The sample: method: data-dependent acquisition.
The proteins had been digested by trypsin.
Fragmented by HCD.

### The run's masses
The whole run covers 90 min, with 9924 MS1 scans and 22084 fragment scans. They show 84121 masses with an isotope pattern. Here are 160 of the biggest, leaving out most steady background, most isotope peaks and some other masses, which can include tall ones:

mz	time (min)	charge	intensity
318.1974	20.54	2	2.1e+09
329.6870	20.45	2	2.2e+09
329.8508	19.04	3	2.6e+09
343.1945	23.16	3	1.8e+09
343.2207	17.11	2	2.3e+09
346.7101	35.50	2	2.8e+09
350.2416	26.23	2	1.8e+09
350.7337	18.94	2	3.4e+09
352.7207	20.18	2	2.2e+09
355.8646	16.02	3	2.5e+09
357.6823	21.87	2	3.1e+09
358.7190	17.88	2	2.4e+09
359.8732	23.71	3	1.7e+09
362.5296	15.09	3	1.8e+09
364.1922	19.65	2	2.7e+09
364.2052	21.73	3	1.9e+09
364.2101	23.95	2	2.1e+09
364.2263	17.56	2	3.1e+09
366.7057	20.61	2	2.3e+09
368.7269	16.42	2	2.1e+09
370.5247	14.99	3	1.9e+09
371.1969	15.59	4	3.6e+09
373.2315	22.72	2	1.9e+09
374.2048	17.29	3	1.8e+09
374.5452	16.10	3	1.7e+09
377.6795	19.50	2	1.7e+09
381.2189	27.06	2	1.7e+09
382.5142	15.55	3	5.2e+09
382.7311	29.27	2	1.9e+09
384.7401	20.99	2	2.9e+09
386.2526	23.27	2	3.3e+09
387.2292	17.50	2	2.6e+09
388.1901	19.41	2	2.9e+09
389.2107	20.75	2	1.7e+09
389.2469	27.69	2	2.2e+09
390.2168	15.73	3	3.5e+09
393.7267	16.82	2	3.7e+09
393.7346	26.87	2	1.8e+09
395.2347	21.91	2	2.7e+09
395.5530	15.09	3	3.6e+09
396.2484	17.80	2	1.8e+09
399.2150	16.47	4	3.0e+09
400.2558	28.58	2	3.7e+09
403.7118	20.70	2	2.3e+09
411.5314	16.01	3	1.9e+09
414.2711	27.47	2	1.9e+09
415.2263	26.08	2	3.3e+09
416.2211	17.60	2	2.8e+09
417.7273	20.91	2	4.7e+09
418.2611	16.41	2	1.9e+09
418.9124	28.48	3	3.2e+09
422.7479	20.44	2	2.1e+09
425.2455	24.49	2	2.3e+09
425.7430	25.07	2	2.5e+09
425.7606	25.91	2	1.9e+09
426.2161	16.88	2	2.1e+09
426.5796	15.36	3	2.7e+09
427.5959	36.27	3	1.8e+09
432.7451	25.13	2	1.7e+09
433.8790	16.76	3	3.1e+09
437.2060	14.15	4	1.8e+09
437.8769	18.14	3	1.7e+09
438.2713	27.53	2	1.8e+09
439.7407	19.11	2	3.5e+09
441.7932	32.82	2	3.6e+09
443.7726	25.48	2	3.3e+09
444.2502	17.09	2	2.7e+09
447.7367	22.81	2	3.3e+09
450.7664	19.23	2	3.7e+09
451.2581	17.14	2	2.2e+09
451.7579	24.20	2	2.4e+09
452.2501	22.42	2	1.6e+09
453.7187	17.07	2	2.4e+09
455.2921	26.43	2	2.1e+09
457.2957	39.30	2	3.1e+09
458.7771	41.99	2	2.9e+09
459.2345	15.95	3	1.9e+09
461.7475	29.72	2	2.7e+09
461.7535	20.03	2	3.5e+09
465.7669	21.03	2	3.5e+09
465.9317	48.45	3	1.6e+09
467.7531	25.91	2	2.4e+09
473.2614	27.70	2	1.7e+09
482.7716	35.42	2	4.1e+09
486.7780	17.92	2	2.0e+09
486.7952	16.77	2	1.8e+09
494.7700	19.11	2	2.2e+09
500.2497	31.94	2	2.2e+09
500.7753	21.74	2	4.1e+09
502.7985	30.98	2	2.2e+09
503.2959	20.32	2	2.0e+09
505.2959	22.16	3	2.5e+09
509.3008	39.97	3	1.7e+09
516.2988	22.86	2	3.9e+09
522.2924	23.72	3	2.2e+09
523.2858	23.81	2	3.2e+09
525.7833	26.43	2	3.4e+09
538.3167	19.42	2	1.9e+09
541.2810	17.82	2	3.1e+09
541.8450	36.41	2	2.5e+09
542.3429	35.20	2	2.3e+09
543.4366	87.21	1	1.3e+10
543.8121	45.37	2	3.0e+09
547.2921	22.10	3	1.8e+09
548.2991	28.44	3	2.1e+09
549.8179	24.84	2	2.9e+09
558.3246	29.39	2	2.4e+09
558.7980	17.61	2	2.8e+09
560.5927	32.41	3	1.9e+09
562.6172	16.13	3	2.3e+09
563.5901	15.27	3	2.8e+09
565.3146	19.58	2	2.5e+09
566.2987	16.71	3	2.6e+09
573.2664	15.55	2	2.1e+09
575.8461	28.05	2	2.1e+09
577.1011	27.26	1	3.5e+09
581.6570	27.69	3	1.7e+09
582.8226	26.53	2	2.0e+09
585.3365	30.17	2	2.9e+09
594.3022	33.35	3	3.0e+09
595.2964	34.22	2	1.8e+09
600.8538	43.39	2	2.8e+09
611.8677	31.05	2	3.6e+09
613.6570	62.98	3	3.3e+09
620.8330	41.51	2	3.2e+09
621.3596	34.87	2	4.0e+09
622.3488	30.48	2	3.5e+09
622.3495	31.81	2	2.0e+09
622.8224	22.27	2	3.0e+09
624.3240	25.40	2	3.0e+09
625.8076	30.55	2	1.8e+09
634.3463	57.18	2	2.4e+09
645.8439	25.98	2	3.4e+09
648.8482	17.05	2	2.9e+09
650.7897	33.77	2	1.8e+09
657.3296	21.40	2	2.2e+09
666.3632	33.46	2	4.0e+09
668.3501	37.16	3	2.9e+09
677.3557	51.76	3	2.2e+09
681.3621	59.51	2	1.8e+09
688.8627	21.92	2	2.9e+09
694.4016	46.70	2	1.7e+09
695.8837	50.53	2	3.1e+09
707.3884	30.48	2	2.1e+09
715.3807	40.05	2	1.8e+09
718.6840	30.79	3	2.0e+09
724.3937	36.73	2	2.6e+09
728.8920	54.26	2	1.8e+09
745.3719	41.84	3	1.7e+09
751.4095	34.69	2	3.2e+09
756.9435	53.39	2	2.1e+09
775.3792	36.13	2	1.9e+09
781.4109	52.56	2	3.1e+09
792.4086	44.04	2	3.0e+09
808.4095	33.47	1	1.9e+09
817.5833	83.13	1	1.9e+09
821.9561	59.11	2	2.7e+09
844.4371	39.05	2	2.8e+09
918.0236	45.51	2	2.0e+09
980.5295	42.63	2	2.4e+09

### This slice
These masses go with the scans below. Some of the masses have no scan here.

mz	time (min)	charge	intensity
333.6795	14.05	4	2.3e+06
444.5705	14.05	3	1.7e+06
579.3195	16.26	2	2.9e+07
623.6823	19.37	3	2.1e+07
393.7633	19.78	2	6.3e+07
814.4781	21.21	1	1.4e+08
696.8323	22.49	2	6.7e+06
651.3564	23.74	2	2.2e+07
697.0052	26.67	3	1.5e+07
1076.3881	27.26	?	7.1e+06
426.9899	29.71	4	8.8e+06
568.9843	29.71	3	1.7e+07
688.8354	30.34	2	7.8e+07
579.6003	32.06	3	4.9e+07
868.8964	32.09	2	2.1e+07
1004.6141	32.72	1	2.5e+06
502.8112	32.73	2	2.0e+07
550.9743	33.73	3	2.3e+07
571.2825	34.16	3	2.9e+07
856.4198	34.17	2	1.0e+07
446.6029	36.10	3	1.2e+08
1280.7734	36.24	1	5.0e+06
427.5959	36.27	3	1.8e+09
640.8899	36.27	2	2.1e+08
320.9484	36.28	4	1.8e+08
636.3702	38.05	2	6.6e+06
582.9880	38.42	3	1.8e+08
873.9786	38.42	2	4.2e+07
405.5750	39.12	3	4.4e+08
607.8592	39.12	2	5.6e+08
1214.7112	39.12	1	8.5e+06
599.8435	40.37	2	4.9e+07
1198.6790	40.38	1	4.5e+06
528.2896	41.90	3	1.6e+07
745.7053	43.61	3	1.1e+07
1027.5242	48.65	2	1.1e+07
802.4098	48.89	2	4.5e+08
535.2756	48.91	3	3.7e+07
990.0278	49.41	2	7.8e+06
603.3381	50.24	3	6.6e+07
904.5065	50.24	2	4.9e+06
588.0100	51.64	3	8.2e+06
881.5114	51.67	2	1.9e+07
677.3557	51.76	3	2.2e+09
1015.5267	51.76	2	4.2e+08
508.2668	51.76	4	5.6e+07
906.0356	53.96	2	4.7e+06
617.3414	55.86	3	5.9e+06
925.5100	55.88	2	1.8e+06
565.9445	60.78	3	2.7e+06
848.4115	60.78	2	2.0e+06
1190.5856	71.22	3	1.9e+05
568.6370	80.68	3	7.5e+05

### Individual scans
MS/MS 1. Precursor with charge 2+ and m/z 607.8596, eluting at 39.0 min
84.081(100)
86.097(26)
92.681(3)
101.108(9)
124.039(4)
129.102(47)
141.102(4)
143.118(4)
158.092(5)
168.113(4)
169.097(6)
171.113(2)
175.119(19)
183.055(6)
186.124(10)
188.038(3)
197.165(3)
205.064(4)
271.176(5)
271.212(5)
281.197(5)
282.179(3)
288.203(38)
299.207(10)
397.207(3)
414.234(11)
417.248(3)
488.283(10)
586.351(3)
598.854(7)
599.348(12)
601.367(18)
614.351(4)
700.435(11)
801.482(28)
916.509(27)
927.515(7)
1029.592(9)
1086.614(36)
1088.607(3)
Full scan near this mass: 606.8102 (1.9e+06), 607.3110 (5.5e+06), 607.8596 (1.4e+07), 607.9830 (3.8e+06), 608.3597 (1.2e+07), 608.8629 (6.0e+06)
First choice: KGIDTVLAELR 99%
Assigned peaks: 84.081 imm. K-NH3; 288.203 y2; 1086.614 y10; 801.482 y7; 916.509 y8; 86.097 imm. L/I; 175.119 y1; 601.367 y5; 599.348 p-NH3^2; 700.435 y6; 414.234 b4; 186.124 b2; 299.207 b3; 488.283 y4; 101.108 a1; 1029.592 y9; 598.854 p-H2O^2; 927.515 b9; 169.097 b2-NH3; 271.176 y2-NH3; 271.212 a3; 158.092 y1-NH3; 281.197 b3-H2O; 614.351 b6; 168.113 b2-H2O; 143.118 int GI-CO; 282.179 b3-NH3; 417.248 y3; 586.351 a6; 397.207 b4-NH3; 171.113 int GI

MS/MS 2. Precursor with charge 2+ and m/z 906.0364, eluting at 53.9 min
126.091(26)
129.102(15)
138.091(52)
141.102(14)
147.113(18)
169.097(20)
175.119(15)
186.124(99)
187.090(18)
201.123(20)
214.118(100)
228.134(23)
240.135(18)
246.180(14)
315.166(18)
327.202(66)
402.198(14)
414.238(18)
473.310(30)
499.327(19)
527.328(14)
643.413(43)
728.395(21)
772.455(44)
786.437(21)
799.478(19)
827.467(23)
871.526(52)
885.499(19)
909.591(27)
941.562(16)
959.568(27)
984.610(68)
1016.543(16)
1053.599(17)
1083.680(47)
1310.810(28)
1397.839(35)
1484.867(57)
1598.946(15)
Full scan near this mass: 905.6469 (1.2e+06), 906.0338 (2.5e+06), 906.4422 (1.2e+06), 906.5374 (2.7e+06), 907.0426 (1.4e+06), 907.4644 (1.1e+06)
First choice: NVLSSGK(+42.01)VIVEGINLVK 90%
Assigned peaks: 214.118 b2; 186.124 a2; 984.610 y9; 327.202 b3; 1484.867 y14; 871.526 y8; 1083.680 y10; 772.455 y7; 643.413 y6; 1397.839 y13; 473.310 y4; 1310.810 y12; 126.091 imm. K(ac)-NH3; 827.467 b8; 228.134 int GK(+42.01); 728.395 b7; 201.123 int LS; 799.478 y15^2; 414.238 b4; 147.113 y1; 315.166 int SGK(+42.01); 129.102 y1-H2O; 402.198 int SSGK(+42.01); 246.180 y2

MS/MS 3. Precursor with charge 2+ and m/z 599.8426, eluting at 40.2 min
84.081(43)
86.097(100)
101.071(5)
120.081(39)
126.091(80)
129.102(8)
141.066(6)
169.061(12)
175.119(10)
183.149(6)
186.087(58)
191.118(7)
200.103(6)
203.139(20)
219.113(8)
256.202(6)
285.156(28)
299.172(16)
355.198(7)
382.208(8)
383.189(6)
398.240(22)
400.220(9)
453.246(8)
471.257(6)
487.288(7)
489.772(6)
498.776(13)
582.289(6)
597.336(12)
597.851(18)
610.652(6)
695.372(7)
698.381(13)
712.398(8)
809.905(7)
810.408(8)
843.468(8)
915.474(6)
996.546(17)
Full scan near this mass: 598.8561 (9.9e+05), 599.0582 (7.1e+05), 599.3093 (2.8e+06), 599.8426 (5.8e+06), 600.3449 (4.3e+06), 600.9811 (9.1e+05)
First choice: ANLTAQINK(+42.01)LA 90%
Assigned peaks: 86.097 imm. L/I; 126.091 imm. K(ac)-NH3; 186.087 b2; 285.156 int NK(+42.01); 398.240 int INK(+42.01); 203.139 y2; 996.546 b9; 299.172 b3; 498.776 b9^2; 169.061 b2-NH3; 400.220 b4; 382.208 b4-H2O; 453.246 b5-H2O; 712.398 b7; 695.372 b7-NH3; 487.288 y4; 383.189 b4-NH3; 489.772 b9-H2O^2; 471.257 b5; 200.103 int AQ; 582.289 b6-NH3; 101.071 imm. Q

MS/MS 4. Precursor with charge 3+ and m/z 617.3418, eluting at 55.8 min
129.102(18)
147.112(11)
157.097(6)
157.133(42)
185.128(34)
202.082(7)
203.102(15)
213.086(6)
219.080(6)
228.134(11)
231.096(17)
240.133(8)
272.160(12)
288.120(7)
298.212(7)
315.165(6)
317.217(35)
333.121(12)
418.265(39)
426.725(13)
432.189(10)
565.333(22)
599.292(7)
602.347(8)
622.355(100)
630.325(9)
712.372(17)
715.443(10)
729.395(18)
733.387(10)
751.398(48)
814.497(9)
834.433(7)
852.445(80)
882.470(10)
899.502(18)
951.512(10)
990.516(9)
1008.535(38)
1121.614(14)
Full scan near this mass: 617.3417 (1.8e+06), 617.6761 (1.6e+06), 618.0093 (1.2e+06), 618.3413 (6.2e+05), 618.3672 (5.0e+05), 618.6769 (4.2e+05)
First choice: ALLNSMVIGVTEGFTK(+42.01)K 90%
Assigned peaks: 622.355 y5; 852.445 y7; 751.398 y6; 157.133 a2; 418.265 y3; 1008.535 y9; 317.217 y2; 185.128 b2; 565.333 y4; 729.395 b7; 899.502 b9; 129.102 y1-H2O; 712.372 b7-NH3; 231.096 int TE; 203.102 int TE-CO; 1121.614 y10; 426.725 y7^2; 333.121 int NSM; 272.160 int TK(+42.01); 147.112 y1; 228.134 int LN; 432.189 int NSMV; 951.512 y8; 882.470 b9-NH3; 733.387 y6-H2O; 630.325 b6; 990.516 y9-H2O; 834.433 y7-H2O; 298.212 b3; 202.082 int NS; 288.120 int TEG; 219.080 int SM; 157.097 int GV; 315.165 int LNS; 213.086 int TE-H2O

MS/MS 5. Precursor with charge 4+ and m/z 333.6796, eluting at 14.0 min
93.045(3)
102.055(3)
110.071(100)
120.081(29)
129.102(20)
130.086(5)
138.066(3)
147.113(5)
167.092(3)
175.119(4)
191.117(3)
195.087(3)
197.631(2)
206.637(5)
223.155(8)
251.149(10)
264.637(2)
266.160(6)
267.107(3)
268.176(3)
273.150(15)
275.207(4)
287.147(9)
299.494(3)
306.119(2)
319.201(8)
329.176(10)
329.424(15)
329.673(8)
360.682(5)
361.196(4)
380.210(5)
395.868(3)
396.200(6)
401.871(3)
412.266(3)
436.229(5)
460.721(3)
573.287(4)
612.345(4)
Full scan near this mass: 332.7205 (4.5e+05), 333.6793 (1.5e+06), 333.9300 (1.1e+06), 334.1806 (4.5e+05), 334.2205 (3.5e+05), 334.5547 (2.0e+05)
First choice: HLQGHFAEHKK 99%
Assigned peaks: 110.071 imm. H; 120.081 imm. F; 129.102 y1-H2O; 329.424 p-NH3^4; 251.149 b2; 329.176 p-H2O^4; 287.147 b5^2; 223.155 a2; 329.673 p-NH3^4 13C; 396.200 b7^2; 266.160 int HK; 130.086 y1-NH3; 360.682 b6^2; 206.637 y3^2; 380.210 y6^2; 147.113 y1; 436.229 b4; 573.287 b5; 275.207 y2; 612.345 y5; 395.868 b10^3; 167.092 int GH-CO; 102.055 imm. E; 412.266 y3; 195.087 int GH; 460.721 b8^2; 267.107 int EH; 299.494 y7^3

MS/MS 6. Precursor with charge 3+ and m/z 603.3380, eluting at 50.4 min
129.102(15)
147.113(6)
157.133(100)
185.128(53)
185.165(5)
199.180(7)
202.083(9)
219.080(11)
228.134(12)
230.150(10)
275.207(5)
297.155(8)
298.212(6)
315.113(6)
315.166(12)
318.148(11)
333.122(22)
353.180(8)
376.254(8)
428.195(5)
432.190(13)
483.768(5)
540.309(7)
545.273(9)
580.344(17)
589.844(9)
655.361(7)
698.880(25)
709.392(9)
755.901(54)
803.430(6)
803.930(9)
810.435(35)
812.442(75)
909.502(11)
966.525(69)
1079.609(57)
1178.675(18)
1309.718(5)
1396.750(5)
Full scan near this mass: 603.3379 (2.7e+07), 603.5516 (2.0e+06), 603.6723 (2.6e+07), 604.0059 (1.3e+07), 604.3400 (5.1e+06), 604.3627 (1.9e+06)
Relative to scan 4, this peptide measures about 42.01 Da lighter. The peaks in common include scan 4's b2, b3 and y1. Moved by the same mass: scan 4's y2 to 275.207, y3 to 376.254, y5 to 580.344, y6 to 709.392, y7 to 810.435.
First choice: ALLNSMVIGVTEGFTKK 99%
Assigned peaks: 157.133 a2; 812.442 y15^2; 966.525 y9; 1079.609 y10; 755.901 y14^2; 185.128 b2; 810.435 y7; 698.880 y13^2; 333.122 int NSM; 1178.675 y11; 580.344 y5; 129.102 y1-H2O; 432.190 int NSMV; 228.134 int LN; 315.166 int LNS; 219.080 int SM; 909.502 y8; 318.148 int SMV; 230.150 int TK; 202.083 int NS; 803.930 y15-NH3^2; 589.844 y11^2; 709.392 y6; 297.155 int LNS-H2O; 376.254 y3; 655.361 y12^2; 540.309 y10^2; 315.113 int NSM-H2O; 803.430 y15-H2O^2; 298.212 b3; 147.113 y1; 275.207 y2; 1396.750 y13; 483.768 y9^2; 1309.718 y12

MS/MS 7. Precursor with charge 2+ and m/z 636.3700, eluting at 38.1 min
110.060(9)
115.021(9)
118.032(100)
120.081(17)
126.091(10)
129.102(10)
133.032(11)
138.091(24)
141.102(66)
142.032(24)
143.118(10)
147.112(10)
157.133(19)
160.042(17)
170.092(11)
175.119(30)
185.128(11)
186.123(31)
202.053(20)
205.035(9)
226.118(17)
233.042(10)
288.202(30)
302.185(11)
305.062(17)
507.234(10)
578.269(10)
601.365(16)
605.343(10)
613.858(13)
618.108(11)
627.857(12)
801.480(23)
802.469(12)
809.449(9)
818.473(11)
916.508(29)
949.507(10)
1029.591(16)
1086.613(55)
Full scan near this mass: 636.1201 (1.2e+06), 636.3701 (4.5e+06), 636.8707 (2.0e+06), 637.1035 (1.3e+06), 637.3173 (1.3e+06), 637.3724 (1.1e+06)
Compared with scan 1, this peptide measures about 57.02 Da heavier. Recurring here: that scan's y1, y2, y5, y7, y8, y9 and y10.
First choice: (+57.02)-KGIDTVLAELR 55% / K(+57.02)GIDTVLAELR 35%
The fragments leave the site open.
Assigned peaks, assuming the first: 1086.613 y10; 186.123 b1; 175.119 y1; 288.202 y2; 916.508 y8; 801.480 y7; 226.118 b2-NH3; 1029.591 y9; 601.365 y5; 627.857 p-NH3^2

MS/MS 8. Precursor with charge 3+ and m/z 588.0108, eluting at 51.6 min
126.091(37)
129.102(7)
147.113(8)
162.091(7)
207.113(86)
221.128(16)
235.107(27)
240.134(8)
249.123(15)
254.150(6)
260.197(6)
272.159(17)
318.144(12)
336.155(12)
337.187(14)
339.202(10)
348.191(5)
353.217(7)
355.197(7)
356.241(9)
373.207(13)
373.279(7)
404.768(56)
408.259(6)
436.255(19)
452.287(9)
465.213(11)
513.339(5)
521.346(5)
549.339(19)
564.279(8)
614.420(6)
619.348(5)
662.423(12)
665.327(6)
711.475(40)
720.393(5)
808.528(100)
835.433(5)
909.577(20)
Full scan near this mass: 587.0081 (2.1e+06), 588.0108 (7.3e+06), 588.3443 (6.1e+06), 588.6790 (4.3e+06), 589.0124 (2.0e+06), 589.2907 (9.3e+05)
First choice: SFTFVTK(+42.01)TPPAAVLLK 90%
Assigned peaks: 808.528 y8; 207.113 a2; 404.768 y8^2; 711.475 y7; 126.091 imm. K(ac)-NH3; 235.107 b2; 909.577 y9; 436.255 int PPAAV; 549.339 int PPAAVL; 272.159 int TK(+42.01); 221.128 int FT-CO; 249.123 int FT; 337.187 int PPAA; 373.207 int TK(+42.01)T; 318.144 b3-H2O; 336.155 b3; 465.213 b4-H2O; 339.202 int PAAV; 452.287 int PAAVL; 356.241 y7^2; 240.134 int PAA; 147.113 y1; 564.279 b5-H2O; 373.279 y3; 129.102 y1-H2O; 355.197 int TK(+42.01)T-H2O; 260.197 y2; 665.327 b6-H2O; 614.420 y6; 254.150 int TK(+42.01)-H2O; 348.191 int TFV; 835.433 b7-H2O

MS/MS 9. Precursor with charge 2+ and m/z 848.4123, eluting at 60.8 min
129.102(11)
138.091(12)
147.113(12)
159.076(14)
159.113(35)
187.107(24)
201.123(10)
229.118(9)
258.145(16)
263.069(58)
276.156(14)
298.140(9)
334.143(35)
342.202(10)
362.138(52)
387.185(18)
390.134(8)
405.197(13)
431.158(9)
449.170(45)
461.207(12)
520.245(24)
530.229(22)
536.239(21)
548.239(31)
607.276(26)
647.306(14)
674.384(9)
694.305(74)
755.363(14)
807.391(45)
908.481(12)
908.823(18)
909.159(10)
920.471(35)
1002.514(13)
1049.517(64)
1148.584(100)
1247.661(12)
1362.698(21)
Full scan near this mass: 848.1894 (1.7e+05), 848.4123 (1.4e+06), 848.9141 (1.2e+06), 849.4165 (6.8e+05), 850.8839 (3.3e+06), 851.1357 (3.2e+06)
First choice: SVM(+15.99)DVVELISAMEEK 99%
Assigned peaks: 1148.584 y10; 694.305 y6; 1049.517 y9; 263.069 int M(+15.99)D; 362.138 int VM(+15.99)D; 807.391 y7; 449.170 b4; 920.471 y8; 334.143 b3; 159.113 a2; 548.239 b5; 607.276 y5; 187.107 b2; 520.245 a5; 530.229 b5-H2O; 536.239 y4; 387.185 y3-H2O; 258.145 y2-H2O; 276.156 y2; 647.306 b6; 755.363 y13^2; 159.076 int SA; 405.197 y3; 1002.514 b9; 461.207 int VM(+15.99)DV; 1247.661 y11; 147.113 y1; 129.102 y1-H2O; 201.123 int IS; 342.202 int VEL; 431.158 b4-H2O; 229.118 int VE; 390.134 int MEE

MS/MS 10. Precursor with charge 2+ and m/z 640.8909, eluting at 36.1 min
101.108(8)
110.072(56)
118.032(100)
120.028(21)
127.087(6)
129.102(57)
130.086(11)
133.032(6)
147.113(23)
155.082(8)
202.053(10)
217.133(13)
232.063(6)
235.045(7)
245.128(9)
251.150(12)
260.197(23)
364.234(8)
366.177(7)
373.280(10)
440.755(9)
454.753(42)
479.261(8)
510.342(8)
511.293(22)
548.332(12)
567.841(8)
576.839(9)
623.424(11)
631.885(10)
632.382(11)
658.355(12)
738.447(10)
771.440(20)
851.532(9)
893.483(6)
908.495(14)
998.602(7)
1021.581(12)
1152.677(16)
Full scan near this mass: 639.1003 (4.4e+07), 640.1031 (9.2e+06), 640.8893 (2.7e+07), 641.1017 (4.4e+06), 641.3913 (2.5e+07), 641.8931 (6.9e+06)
First choice: KGPFIDLHLLK 99%
Assigned peaks: 129.102 y1-H2O; 110.072 imm. H; 454.753 b8^2; 260.197 y2; 147.113 y1; 511.293 b9^2; 771.440 b7; 1152.677 y10; 908.495 b8; 217.133 int PF-CO; 251.150 int LH; 1021.581 b9; 658.355 b6; 548.332 y9^2; 130.086 y1-NH3; 623.424 y5; 632.382 p-NH3^2; 631.885 p-H2O^2; 373.280 y3; 738.447 y6; 245.128 int PF; 576.839 y10^2; 851.532 y7; 567.841 b10^2; 155.082 int GP; 364.234 int LHL; 101.108 a1; 510.342 y4; 479.261 int IDLH; 998.602 y8; 366.177 int DLH; 127.087 int GP-CO

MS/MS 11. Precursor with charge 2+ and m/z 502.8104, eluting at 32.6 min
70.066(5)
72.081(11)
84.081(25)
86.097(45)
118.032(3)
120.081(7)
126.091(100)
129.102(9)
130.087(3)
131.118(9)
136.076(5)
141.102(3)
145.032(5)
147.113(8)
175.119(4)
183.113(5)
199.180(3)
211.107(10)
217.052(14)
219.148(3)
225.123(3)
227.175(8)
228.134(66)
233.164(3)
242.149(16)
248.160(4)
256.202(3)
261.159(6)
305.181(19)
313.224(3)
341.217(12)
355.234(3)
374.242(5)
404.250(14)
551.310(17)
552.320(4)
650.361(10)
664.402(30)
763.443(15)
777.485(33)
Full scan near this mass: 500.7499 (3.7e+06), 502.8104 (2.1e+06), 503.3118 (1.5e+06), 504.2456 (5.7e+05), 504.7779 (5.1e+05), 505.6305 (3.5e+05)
First choice: GK(+42.01)ILFVGTK 90%
Assigned peaks: 126.091 imm. K(ac)-NH3; 228.134 b2; 86.097 imm. L/I; 777.485 y7; 664.402 y6; 84.081 imm. K-NH3; 305.181 y3; 404.250 y4; 341.217 b3; 72.081 imm. V; 211.107 b2-NH3; 129.102 y1-H2O; 147.113 y1; 227.175 int IL; 120.081 imm. F; 261.159 int LF; 374.242 int ILF; 248.160 y2; 130.087 y1-NH3; 313.224 a3; 199.180 int IL-CO; 233.164 int LF-CO

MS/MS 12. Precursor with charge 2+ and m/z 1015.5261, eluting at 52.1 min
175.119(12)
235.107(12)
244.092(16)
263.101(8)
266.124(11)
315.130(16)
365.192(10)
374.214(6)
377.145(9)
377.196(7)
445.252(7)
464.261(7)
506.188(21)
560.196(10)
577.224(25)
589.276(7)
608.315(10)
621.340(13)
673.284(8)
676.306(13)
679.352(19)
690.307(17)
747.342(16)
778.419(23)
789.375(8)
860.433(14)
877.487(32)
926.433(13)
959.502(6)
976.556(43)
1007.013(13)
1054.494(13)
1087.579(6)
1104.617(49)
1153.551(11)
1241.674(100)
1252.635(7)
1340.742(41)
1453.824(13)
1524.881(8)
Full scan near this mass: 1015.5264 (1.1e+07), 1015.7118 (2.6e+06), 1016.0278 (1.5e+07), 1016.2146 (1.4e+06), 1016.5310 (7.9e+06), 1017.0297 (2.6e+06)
First choice: DFNEALVHQVVVAYAAGAR 99%
Assigned peaks: 1241.674 y12; 1104.617 y11; 976.556 y10; 1340.742 y13; 877.487 y9; 577.224 b5; 778.419 y8; 506.188 b4; 679.352 y7; 690.307 b6; 315.130 int NEA; 244.092 int NE; 926.433 b8; 1453.824 y14; 1054.494 b9; 1007.013 p-NH3^2; 621.340 y12^2; 235.107 a2; 175.119 y1; 266.124 int HQ; 365.192 int VHQ; 608.315 y6; 560.196 b5-NH3; 377.145 b3; 263.101 b2; 789.375 b7; 673.284 b6-NH3; 445.252 y5; 464.261 int VHQV; 1252.635 b11; 1087.579 y11-NH3; 374.214 y4

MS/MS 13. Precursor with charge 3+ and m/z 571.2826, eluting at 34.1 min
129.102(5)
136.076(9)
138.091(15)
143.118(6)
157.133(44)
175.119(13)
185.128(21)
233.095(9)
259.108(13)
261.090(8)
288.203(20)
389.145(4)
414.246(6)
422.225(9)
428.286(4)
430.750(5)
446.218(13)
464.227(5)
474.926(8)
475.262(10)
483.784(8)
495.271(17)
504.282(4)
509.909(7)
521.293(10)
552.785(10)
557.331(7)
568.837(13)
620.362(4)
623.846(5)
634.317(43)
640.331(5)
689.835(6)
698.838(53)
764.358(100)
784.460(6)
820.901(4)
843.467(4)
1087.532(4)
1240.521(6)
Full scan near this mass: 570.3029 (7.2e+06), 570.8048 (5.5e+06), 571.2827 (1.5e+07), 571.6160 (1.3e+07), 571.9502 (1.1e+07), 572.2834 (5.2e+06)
First choice: ALMEYDESLRSELR 99%
Assigned peaks: 764.358 y12^2; 698.838 y11^2; 157.133 a2; 634.317 y10^2; 185.128 b2; 288.203 y2; 495.271 y8^2; 175.119 y1; 552.785 y9^2; 136.076 imm. Y; 233.095 int ME-CO; 261.090 int ME; 509.909 y12^3; 689.835 y11-H2O^2; 430.750 y7^2; 504.282 y4; 1087.532 y9-NH3; 820.901 y13^2; 843.467 y7-NH3

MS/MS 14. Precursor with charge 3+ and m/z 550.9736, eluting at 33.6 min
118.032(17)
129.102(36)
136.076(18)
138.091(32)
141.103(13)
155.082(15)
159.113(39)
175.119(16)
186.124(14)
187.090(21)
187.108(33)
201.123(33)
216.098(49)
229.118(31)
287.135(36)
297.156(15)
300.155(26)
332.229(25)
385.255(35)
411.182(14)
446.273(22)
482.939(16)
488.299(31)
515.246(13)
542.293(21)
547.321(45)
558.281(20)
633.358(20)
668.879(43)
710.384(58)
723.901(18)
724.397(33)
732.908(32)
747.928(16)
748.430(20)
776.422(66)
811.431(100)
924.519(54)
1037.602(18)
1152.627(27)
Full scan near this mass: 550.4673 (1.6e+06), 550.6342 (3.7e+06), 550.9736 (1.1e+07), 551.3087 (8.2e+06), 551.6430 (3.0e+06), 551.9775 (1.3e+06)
First choice: VSQALDILTYTNK(+57.02)K 70%
Assigned peaks: 811.431 y6; 776.422 y13^2; 710.384 y5; 924.519 y7; 216.098 int SQ; 547.321 y4; 668.879 y11^2; 159.113 a2; 287.135 int SQA; 129.102 y1-H2O; 187.108 b2; 201.123 int LD-CO; 724.397 y12-NH3^2; 732.908 y12^2; 229.118 int LD; 1152.627 y9; 300.155 int ALD; 332.229 y2; 446.273 y3; 633.358 y10^2; 1037.602 y8; 136.076 imm. Y; 723.901 y12-H2O^2; 297.156 b3-H2O

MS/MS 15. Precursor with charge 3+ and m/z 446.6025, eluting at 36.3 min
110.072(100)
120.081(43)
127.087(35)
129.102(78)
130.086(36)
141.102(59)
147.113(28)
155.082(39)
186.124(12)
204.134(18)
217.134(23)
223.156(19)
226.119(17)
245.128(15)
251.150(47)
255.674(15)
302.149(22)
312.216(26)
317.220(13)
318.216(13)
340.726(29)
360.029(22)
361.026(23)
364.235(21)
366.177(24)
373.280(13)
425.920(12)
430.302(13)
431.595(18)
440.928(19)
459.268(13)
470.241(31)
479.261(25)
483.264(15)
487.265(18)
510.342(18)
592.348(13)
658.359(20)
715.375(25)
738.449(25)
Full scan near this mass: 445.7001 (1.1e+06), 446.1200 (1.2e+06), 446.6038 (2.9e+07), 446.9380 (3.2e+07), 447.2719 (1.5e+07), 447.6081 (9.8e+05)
First choice: no reliable match

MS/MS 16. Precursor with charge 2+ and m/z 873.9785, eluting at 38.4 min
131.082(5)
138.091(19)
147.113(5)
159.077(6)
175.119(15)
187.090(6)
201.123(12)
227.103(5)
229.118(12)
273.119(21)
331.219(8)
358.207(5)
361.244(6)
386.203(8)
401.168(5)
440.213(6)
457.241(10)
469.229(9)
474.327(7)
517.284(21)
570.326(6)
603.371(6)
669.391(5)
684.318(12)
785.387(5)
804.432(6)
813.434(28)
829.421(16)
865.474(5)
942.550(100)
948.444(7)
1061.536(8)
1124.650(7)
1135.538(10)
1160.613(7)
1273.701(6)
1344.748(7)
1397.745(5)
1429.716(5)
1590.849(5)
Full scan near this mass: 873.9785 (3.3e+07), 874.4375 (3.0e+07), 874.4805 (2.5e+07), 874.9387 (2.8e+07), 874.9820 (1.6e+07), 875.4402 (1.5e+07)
First choice: SANIALVLYK(+42.01)DGERR 90%
Assigned peaks: 273.119 b3; 517.284 y4; 175.119 y1; 457.241 b5; 1061.536 y8-NH3; 386.203 b4; 331.219 y2; 948.444 y7-NH3; 1160.613 y9-NH3; 440.213 b5-NH3; 159.077 b2; 1273.701 y10-NH3; 570.326 b6; 358.207 a4; 669.391 b7; 131.082 a2; 785.387 y6-NH3

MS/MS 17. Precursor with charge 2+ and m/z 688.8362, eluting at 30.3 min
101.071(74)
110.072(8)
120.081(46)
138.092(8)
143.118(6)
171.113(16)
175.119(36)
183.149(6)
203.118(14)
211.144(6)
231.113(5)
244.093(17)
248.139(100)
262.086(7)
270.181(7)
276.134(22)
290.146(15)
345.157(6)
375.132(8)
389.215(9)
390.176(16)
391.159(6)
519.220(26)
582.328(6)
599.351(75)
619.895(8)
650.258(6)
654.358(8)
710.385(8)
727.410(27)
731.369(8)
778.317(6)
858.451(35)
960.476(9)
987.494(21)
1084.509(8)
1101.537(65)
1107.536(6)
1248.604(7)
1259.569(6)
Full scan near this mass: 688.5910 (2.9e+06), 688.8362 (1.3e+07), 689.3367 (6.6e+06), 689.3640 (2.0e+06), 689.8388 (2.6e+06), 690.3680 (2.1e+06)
First choice: (+57.02)-AFNEMQPIVDR 85%
Assigned peaks: 248.139 a2; 599.351 y5; 101.071 a1; 1101.537 y9; 120.081 imm. F; 175.119 y1; 858.451 y7; 727.410 y6; 519.220 b4; 276.134 b2; 987.494 y8; 244.093 int NE; 390.176 b3; 290.146 y2; 389.215 y3; 375.132 int NEM; 710.385 y6-NH3; 1084.509 y9-NH3; 1248.604 y10; 211.144 int PI; 391.159 int FNE; 778.317 b6; 650.258 b5; 183.149 int PI-CO; 582.328 y5-NH3

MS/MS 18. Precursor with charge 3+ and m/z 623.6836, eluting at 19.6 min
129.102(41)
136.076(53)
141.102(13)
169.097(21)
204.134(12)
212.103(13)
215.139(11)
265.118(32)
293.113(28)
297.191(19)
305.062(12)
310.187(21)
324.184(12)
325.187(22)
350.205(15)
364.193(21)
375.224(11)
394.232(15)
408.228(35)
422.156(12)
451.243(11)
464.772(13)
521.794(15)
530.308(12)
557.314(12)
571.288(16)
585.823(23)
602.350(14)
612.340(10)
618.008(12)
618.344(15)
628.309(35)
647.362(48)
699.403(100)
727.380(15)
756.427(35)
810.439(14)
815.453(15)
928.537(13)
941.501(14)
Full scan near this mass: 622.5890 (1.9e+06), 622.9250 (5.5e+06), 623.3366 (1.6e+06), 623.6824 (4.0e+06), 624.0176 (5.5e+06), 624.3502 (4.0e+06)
First choice: H(+57.02)QKPVPALNQPGGIVEK 30% / (+57.02)-HQKPVPALNQPGGIVEK 30% / HQK(+57.02)PVPALNQPGGIVEK 10%
The fragments leave the site open.
Assigned peaks, assuming the first: 699.403 y7; 647.362 b5; 129.102 y1-H2O; 408.228 b7^2; 585.823 b10^2; 325.187 int PGGI; 169.097 int PA; 521.794 b9^2; 815.453 b7; 350.205 y7^2; 618.344 p-NH3^3 13C; 602.350 y6; 941.501 y9; 810.439 y8-NH3; 464.772 b8^2; 141.102 int PA-CO; 928.537 b8; 212.103 int PGG; 618.008 p-NH3^3; 324.184 b5^2; 451.243 b3; 375.224 y3

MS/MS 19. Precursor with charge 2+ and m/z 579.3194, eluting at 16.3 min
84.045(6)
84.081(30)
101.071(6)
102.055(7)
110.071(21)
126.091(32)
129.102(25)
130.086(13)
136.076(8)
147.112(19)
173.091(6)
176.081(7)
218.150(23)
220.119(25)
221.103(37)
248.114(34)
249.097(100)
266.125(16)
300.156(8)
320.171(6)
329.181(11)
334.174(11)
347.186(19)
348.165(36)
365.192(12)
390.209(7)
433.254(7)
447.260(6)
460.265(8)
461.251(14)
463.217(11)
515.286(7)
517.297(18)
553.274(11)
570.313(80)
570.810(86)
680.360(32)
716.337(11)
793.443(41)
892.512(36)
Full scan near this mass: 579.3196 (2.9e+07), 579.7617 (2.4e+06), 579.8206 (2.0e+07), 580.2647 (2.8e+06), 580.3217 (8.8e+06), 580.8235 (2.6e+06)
First choice: QHVLYK(+42.01)EAK 45% / QHVIYK(+42.01)EAK 45%
The I/L forms fit the peaks equally well.
Assigned peaks, assuming the first: 249.097 b2-NH3; 570.810 p-NH3^2; 570.313 p-H2O^2; 793.443 y6; 348.165 b3-NH3; 892.512 y7; 248.114 b2-H2O; 680.360 y5; 126.091 imm. K(ac)-NH3; 84.081 imm. K-NH3; 129.102 y1-H2O; 218.150 y2; 110.071 imm. H; 147.112 y1; 517.297 y4; 266.125 b2; 461.251 b4-NH3; 130.086 y1-NH3; 365.192 b3; 463.217 int YK(+42.01)E; 334.174 int YK(+42.01); 329.181 y3-H2O; 136.076 imm. Y; 460.265 b4-H2O; 300.156 int K(+42.01)E; 102.055 imm. E; 515.286 y8^2; 447.260 int LYK(+42.01); 84.045 imm. E-H2O; 101.071 a1

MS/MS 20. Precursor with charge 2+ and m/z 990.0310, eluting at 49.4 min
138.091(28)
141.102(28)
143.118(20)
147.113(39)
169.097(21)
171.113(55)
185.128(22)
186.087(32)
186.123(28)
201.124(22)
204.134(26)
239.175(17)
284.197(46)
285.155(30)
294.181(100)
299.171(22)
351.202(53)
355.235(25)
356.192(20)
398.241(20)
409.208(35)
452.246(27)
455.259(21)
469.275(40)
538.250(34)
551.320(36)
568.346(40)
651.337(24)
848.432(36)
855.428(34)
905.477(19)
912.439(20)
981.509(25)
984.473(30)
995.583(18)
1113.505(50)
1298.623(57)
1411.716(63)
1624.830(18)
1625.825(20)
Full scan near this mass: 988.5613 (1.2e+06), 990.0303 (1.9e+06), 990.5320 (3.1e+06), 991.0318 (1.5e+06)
First choice: VAIANVLK(+57.02)EEGFIEDFK 75%
Assigned peaks: 294.181 y2; 1411.716 y11; 1298.623 y10; 171.113 b2; 1113.505 y9; 284.197 b3; 568.346 b6; 469.275 b5; 147.113 y1; 848.432 y14^2; 551.320 b6-NH3; 409.208 y3; 538.250 y4; 855.428 y7; 186.087 int AN; 984.473 y8; 285.155 int ANV; 452.246 b5-NH3; 981.509 p-NH3^2; 355.235 b4; 651.337 y5; 185.128 int AI; 299.171 int IAN; 1625.825 y13 13C; 143.118 a2; 398.241 int IANV; 995.583 b9; 1624.830 y13

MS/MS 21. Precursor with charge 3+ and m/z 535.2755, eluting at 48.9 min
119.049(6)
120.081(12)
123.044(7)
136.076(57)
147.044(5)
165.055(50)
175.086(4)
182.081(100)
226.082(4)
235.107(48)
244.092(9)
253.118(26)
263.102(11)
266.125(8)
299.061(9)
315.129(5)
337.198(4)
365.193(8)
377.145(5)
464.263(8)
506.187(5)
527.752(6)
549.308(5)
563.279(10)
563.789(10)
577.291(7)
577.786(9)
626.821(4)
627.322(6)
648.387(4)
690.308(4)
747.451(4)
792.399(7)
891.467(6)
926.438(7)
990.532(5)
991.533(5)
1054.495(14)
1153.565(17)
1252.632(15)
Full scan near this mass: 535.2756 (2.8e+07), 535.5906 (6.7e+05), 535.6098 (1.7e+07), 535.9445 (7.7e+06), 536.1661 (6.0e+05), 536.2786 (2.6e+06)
Compared with scan 12, this peptide measures about 426.23 Da lighter. Recurring here: scan 12's b2, b3, b4, b6, b8, b9 and b11. Shifted by that mass: scan 12's y6 to 182.081 (y1 here), y7 to 253.118 (y2 here).
First choice: DFNEALVHQVVVAY 99%
Assigned peaks: 182.081 y1; 136.076 imm. Y; 235.107 a2; 253.118 y2; 1153.565 b10; 1252.632 b11; 1054.495 b9; 120.081 imm. F; 263.102 b2; 244.092 int NE; 365.193 int VHQ; 464.263 int VHQV; 266.125 int HQ; 577.291 b10^2; 926.438 b8; 627.322 b11^2 13C; 527.752 b9^2; 377.145 b3; 506.187 b4; 315.129 int NEA; 626.821 b11^2; 690.308 b6; 226.082 int NE-H2O

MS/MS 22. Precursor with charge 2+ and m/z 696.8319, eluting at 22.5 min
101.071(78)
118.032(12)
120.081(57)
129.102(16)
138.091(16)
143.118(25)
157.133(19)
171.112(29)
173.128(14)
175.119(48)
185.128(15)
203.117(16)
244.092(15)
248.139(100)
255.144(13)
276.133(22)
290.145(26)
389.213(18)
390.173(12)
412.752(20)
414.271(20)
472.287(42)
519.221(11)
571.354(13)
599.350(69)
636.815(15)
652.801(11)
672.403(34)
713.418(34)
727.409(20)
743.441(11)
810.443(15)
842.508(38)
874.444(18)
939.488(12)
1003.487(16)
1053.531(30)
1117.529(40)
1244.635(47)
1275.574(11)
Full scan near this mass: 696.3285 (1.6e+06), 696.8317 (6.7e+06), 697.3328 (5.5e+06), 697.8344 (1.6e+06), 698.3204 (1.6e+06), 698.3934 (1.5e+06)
Against scan 17, the neutral mass is about 15.99 Da heavier. Recurring here: scan 17's b2, b3, b4, y1, y2, y3, y5 and y6. Shifted by that mass: that scan's y7 to 874.444, y8 to 1003.487, y9 to 1117.529.
First choice: (+57.02)-AFNEM(+15.99)QPIVDR 65%
Assigned peaks: 248.139 a2; 101.071 a1; 599.350 y5; 120.081 imm. F; 175.119 y1; 1117.529 y9; 1053.531 y9-CH4SO; 290.145 y2; 276.133 b2; 727.409 y6; 389.213 y3; 874.444 y7; 1003.487 y8; 244.092 int NE; 810.443 y7-CH4SO; 390.173 b3; 939.488 y8-CH4SO; 519.221 b4

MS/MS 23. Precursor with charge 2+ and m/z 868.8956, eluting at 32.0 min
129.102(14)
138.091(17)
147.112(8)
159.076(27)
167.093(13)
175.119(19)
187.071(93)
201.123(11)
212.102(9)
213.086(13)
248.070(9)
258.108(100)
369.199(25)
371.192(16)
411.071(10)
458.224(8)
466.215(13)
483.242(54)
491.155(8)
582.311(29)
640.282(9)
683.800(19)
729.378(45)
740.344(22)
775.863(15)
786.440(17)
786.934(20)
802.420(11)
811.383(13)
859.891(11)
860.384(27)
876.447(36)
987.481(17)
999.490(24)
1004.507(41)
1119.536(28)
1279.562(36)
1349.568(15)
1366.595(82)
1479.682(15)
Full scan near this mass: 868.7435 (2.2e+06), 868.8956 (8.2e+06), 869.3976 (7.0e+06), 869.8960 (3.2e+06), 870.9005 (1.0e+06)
First choice: DAALSC(+57.02)DQFFVNH(+57.02)R 90%
Assigned peaks: 258.108 b3; 187.071 b2; 1366.595 y10; 483.242 y3; 729.378 y5; 1004.507 y7; 1279.562 y9; 876.447 y6; 582.311 y4; 1119.536 y8; 159.076 a2; 860.384 p-NH3^2; 369.199 y2; 740.344 y11^2; 175.119 y1; 683.800 y10^2; 987.481 y7-NH3; 371.192 b4; 1349.568 y10-NH3; 1479.682 y11; 775.863 y12^2; 466.215 y3-NH3; 811.383 y13^2; 201.123 int LS; 859.891 p-H2O^2; 248.070 int SC(+57.02); 640.282 y9^2; 458.224 b5; 491.155 int SC(+57.02)DQ

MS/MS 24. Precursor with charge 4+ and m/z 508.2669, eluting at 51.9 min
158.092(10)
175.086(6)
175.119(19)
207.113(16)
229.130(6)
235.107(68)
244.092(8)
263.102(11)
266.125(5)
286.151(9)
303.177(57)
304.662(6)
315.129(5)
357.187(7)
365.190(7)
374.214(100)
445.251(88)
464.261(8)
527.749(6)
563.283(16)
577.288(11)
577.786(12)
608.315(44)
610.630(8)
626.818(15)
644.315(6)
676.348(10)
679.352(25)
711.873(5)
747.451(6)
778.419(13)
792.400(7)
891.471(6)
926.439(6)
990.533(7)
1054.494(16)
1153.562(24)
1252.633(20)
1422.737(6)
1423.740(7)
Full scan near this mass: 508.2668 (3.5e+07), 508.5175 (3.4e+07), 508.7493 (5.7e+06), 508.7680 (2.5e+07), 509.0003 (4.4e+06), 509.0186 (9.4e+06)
Same neutral mass as scan 12, at another charge and at about the same time. Recurring here: scan 12's b9, b11, y1, y4, y5, y6, y7 and y8.
First choice: DFNEALVHQVVVAYAAGAR 99%
Assigned peaks: 374.214 y4; 445.251 y5; 235.107 a2; 303.177 y3; 608.315 y6; 679.352 y7; 1153.562 b10; 1252.633 b11; 175.119 y1; 1054.494 b9; 626.818 b11^2; 778.419 y8; 577.786 b10^2 13C; 263.102 b2; 577.288 b10^2; 676.348 b12^2; 158.092 y1-NH3; 286.151 y3-NH3; 244.092 int NE; 464.261 int VHQV; 365.190 int VHQ; 357.187 y4-NH3; 1423.740 b13 13C; 926.439 b8; 304.662 y6^2; 1422.737 b13; 229.130 y2-NH3; 527.749 b9^2; 266.125 int HQ; 711.873 b13^2; 315.129 int NEA

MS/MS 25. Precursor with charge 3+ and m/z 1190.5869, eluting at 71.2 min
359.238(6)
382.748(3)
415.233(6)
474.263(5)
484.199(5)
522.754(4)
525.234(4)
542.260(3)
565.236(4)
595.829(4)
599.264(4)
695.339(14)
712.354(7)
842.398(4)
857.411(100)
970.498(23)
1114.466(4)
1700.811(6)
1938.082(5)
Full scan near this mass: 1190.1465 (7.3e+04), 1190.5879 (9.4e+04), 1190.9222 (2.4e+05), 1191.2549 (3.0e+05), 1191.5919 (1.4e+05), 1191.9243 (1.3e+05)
First choice: EANNLGIPVFAIVDTNSDPDGVDFVIPGNDDAIR 40% / EANNLGIPVFAVVDTNSDPDGVDFIIPGNDDAIR 20%
More than one peptide fits the precursor and some of the fragments.
Assigned peaks, assuming the first: 857.411 y8; 970.498 y9; 695.339 b7-NH3; 712.354 b7; 415.233 int PVFA; 359.238 y3; 474.263 y4; 484.199 int PDGVD; 525.234 b5-NH3; 542.260 b5

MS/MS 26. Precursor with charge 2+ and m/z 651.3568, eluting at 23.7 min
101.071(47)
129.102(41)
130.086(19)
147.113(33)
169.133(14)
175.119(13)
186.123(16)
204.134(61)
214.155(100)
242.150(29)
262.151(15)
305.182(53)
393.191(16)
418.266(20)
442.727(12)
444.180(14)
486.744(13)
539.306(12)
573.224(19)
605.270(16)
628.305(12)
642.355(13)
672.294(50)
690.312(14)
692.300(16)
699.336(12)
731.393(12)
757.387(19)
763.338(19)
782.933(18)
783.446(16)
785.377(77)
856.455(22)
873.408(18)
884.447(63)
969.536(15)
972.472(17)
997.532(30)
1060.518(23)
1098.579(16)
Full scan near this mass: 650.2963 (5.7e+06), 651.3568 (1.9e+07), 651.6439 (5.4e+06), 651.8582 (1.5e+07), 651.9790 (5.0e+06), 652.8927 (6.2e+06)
First choice: RD(+57.02)DEVIVLTGK 25% / (+57.02)-RDDEVIVLTGK 25% / RDD(+57.02)EVIVLTGK 20%
The fragments leave the site open.
Assigned peaks, assuming the first: 785.377 b6; 884.447 b7; 204.134 y2; 305.182 y3; 672.294 b5; 129.102 y1-H2O; 147.113 y1; 997.532 b8; 856.455 a7; 418.266 y4; 130.086 y1-NH3; 757.387 a6; 573.224 b4; 393.191 b6^2; 1098.579 b9; 186.123 y2-H2O; 969.536 a8; 444.180 b3; 642.355 p-H2O^2; 442.727 b7^2

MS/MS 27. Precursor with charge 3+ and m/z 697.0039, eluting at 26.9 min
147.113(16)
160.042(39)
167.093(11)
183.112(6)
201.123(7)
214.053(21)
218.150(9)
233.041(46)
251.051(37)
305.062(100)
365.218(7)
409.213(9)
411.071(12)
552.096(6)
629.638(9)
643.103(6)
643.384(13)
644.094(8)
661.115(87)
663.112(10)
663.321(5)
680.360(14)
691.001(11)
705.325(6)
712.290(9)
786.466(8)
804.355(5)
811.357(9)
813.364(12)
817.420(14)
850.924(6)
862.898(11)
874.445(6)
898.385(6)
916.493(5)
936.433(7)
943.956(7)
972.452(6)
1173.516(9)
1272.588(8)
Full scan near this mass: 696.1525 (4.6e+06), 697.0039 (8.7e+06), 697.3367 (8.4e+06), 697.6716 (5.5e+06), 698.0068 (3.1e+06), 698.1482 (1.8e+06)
First choice: TTGEH(+57.02)EVSFQVHSEVFAK 50% / TTGEHE(+57.02)VSFQVHSEVFAK 20%
The fragments leave the site open.
Assigned peaks, assuming the first: 147.113 y1; 680.360 y6; 817.420 y7; 813.364 b14^2; 691.001 p-H2O^3; 862.898 b15^2; 409.213 y7^2; 629.638 y16^3; 218.150 y2; 1173.516 b10; 712.290 b6; 811.357 b7; 1272.588 b11; 365.218 y3; 936.433 b16^2; 943.956 y16^2; 201.123 y2-NH3; 850.924 y14^2; 705.325 b12^2; 183.112 y3^2; 898.385 b8; 916.493 y8; 804.355 b14-H2O^2; 663.321 y17^3

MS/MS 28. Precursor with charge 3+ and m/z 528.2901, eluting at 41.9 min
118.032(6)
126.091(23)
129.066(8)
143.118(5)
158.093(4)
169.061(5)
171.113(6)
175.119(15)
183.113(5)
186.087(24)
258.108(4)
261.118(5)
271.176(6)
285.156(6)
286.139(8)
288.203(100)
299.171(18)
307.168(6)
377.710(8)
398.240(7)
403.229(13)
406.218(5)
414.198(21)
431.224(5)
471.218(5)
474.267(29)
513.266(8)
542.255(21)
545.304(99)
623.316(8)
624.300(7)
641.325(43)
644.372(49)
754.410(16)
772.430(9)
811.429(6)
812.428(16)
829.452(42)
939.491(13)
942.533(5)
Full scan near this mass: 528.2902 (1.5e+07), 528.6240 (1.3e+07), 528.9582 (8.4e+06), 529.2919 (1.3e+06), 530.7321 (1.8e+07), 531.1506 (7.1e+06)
First choice: GADK(+42.01)QVIGQVAADLR 45% / (+42.01)-GADKQVIGQVAADLR 30%
The fragments leave the site open.
Assigned peaks, assuming the first: 288.203 y2; 545.304 y5; 644.372 y6; 641.325 b6; 829.452 y8; 474.267 y4; 186.087 int GQ; 126.091 imm. K(ac)-NH3; 414.198 b4; 542.255 b5; 299.171 int K(+42.01)Q; 812.428 y8-NH3; 754.410 b7; 175.119 y1; 939.491 b9; 403.229 y3; 772.430 y7; 623.316 b6-H2O; 129.066 b2; 377.710 b7^2; 513.266 int DK(+42.01)QV; 286.139 int DK(+42.01); 624.300 b6-NH3; 398.240 int K(+42.01)QV; 285.156 int GQV; 271.176 y2-NH3; 811.429 b8; 171.113 int IG; 942.533 y9; 143.118 imm. K(ac); 406.218 b8^2; 258.108 int AAD; 158.093 y1-NH3

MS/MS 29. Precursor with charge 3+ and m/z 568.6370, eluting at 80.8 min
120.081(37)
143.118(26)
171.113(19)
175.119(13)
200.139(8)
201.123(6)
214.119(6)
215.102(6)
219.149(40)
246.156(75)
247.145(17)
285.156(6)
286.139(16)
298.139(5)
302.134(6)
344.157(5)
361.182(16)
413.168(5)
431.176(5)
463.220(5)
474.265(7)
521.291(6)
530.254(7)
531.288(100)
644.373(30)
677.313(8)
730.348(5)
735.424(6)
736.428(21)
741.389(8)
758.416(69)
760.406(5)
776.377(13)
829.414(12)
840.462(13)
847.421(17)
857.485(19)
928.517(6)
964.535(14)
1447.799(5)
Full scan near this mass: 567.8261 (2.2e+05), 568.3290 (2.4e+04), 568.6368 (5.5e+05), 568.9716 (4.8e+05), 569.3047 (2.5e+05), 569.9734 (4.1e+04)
First choice: FVESVDVAVNLGIDAR 99%
Assigned peaks: 531.288 y5; 246.156 y2; 758.416 y7; 219.149 a2; 120.081 imm. F; 644.373 y6; 143.118 int VA-CO; 857.485 y8; 171.113 int VA; 247.145 b2; 847.421 b8; 361.182 y3; 286.139 int DVA; 175.119 y1; 840.462 y8-NH3; 776.377 b7; 829.414 b8-H2O; 677.313 b6; 741.389 y7-NH3; 474.265 y4; 285.156 int AVN; 215.102 int VD; 928.517 y9; 214.119 int VN; 302.134 int SVD; 344.157 y3-NH3; 431.176 int ESVD; 463.220 b4

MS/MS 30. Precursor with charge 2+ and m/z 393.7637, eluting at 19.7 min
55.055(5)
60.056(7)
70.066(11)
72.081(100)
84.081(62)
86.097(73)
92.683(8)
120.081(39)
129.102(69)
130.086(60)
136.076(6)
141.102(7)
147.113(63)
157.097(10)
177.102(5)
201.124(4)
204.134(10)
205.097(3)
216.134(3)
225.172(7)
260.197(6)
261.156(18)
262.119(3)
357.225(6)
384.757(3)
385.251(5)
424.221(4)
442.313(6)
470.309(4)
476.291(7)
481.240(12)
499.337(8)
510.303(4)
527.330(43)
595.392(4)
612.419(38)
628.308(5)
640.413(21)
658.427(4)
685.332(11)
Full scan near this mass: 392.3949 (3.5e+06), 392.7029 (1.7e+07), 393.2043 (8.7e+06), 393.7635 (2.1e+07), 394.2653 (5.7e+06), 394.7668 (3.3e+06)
First choice: RISLGIK 45% / RISLGLK 45%
The I/L forms fit the peaks equally well.
Assigned peaks, assuming the first: 86.097 imm. L/I; 129.102 y1-H2O; 147.113 y1; 84.081 imm. K-NH3; 130.086 y1-NH3; 527.330 b5; 612.419 a6; 640.413 b6; 499.337 a5; 260.197 y2; 442.313 a4; 357.225 b3; 385.251 p-NH3^2; 470.309 b4; 510.303 b5-NH3; 201.124 int IS; 384.757 p-H2O^2

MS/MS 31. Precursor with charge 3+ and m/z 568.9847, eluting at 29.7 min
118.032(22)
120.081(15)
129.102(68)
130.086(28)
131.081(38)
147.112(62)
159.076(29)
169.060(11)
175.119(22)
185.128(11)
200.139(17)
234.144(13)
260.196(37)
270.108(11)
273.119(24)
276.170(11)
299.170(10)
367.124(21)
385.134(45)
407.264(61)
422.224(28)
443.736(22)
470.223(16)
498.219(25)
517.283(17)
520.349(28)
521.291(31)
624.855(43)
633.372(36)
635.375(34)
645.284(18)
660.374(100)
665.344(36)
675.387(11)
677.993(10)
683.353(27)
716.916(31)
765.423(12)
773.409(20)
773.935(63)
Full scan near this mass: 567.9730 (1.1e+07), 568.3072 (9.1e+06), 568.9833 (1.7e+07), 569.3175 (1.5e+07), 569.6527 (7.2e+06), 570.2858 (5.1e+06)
Compared with scan 16, this peptide measures about 42.01 Da lighter. Shared peaks include scan 16's b2, b3, y1 and y4.
First choice: SANIALVLYKDGERR 90%
Assigned peaks: 660.374 y11^2; 773.935 y13^2; 624.855 y10^2; 131.081 a2; 716.916 y12^2; 159.076 b2; 273.119 b3; 175.119 y1; 517.283 y4; 765.423 y13-NH3^2; 299.170 int ANI

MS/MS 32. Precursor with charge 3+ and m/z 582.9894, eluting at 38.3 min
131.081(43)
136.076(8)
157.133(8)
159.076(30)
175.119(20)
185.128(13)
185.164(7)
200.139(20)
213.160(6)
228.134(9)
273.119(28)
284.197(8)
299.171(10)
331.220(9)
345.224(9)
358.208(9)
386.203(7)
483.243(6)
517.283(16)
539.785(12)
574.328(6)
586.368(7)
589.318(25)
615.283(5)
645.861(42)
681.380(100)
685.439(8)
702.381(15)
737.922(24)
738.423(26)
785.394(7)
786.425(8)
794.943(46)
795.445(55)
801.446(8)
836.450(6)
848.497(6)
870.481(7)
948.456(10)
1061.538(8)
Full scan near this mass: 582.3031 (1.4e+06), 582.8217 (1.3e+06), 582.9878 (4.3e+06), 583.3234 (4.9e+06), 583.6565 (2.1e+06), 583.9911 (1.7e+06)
The same neutral mass as scan 16, at another charge and at about the same time. Recurring here: scan 16's b2, b3, b4, y1, y2 and y4.
First choice: SANIALVLYK(+42.01)DGERR 90%
Assigned peaks: 681.380 y11^2; 795.445 y13^2 13C; 794.943 y13^2; 131.081 a2; 645.861 y10^2; 159.076 b2; 273.119 b3; 738.423 y12^2 13C; 589.318 y9^2; 737.922 y12^2; 175.119 y1; 200.139 int NI-CO; 517.283 y4; 185.128 int IA; 539.785 y8^2; 299.171 int ANI; 948.456 y7-NH3; 228.134 int NI; 358.208 a4; 331.220 y2; 1061.538 y8-NH3; 786.425 y13-NH3^2; 157.133 int IA-CO; 136.076 imm. Y; 284.197 int ALV; 185.164 int LV-CO; 785.394 y6-NH3; 386.203 b4; 213.160 int LV; 483.243 y7^2; 615.283 y5-NH3

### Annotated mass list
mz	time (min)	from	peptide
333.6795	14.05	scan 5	HLQGHFAEHKK
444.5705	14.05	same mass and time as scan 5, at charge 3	HLQGHFAEHKK
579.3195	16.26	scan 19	QHVLYK(+42.01)EAK (I or L uncertain)
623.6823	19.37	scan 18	H(+57.02)QKPVPALNQPGGIVEK (only a guess)
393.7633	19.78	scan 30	RISLGIK (I or L uncertain)
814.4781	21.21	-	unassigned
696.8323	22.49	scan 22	(+57.02)-AFNEM(+15.99)QPIVDR (uncertain)
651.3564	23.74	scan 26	RD(+57.02)DEVIVLTGK (only a guess)
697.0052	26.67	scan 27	TTGEH(+57.02)EVSFQVHSEVFAK (uncertain)
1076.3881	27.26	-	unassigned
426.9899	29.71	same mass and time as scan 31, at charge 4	SANIALVLYKDGERR
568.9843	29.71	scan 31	SANIALVLYKDGERR
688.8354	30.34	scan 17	(+57.02)-AFNEMQPIVDR
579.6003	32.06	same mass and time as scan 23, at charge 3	DAALSC(+57.02)DQFFVNH(+57.02)R
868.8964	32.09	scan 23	DAALSC(+57.02)DQFFVNH(+57.02)R
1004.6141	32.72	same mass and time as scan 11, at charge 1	GK(+42.01)ILFVGTK
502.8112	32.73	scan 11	GK(+42.01)ILFVGTK
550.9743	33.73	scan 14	VSQALDILTYTNK(+57.02)K (uncertain)
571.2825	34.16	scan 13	ALMEYDESLRSELR
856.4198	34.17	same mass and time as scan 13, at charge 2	ALMEYDESLRSELR
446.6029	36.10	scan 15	unassigned
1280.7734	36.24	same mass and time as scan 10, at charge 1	KGPFIDLHLLK
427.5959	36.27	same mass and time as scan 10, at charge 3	KGPFIDLHLLK
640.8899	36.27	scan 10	KGPFIDLHLLK
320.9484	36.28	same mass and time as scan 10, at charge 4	KGPFIDLHLLK
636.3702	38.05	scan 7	(+57.02)-KGIDTVLAELR (site uncertain)
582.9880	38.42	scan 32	SANIALVLYK(+42.01)DGERR
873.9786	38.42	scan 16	SANIALVLYK(+42.01)DGERR
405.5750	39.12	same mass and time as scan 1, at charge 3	KGIDTVLAELR
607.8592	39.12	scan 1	KGIDTVLAELR
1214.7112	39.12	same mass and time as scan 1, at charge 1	KGIDTVLAELR
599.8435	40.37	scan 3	ANLTAQINK(+42.01)LA
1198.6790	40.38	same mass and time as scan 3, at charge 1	ANLTAQINK(+42.01)LA
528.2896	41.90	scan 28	GADK(+42.01)QVIGQVAADLR (only a guess)
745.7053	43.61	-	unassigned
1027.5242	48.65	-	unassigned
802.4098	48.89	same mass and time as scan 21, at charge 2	DFNEALVHQVVVAY
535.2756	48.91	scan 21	DFNEALVHQVVVAY
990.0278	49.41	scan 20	VAIANVLK(+57.02)EEGFIEDFK (uncertain)
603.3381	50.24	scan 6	ALLNSMVIGVTEGFTKK
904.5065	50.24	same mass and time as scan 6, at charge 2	ALLNSMVIGVTEGFTKK
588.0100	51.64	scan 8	SFTFVTK(+42.01)TPPAAVLLK
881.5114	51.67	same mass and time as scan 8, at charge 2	SFTFVTK(+42.01)TPPAAVLLK
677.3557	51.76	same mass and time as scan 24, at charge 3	DFNEALVHQVVVAYAAGAR
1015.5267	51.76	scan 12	DFNEALVHQVVVAYAAGAR
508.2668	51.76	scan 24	DFNEALVHQVVVAYAAGAR
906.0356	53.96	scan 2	NVLSSGK(+42.01)VIVEGINLVK
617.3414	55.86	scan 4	ALLNSMVIGVTEGFTK(+42.01)K
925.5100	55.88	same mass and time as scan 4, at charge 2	ALLNSMVIGVTEGFTK(+42.01)K
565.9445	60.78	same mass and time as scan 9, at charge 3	SVM(+15.99)DVVELISAMEEK
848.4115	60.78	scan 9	SVM(+15.99)DVVELISAMEEK
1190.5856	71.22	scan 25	EANNLGIPVFAIVDTNSDPDGVDFVIPGNDDAIR (only a guess)
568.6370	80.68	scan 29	FVESVDVAVNLGIDAR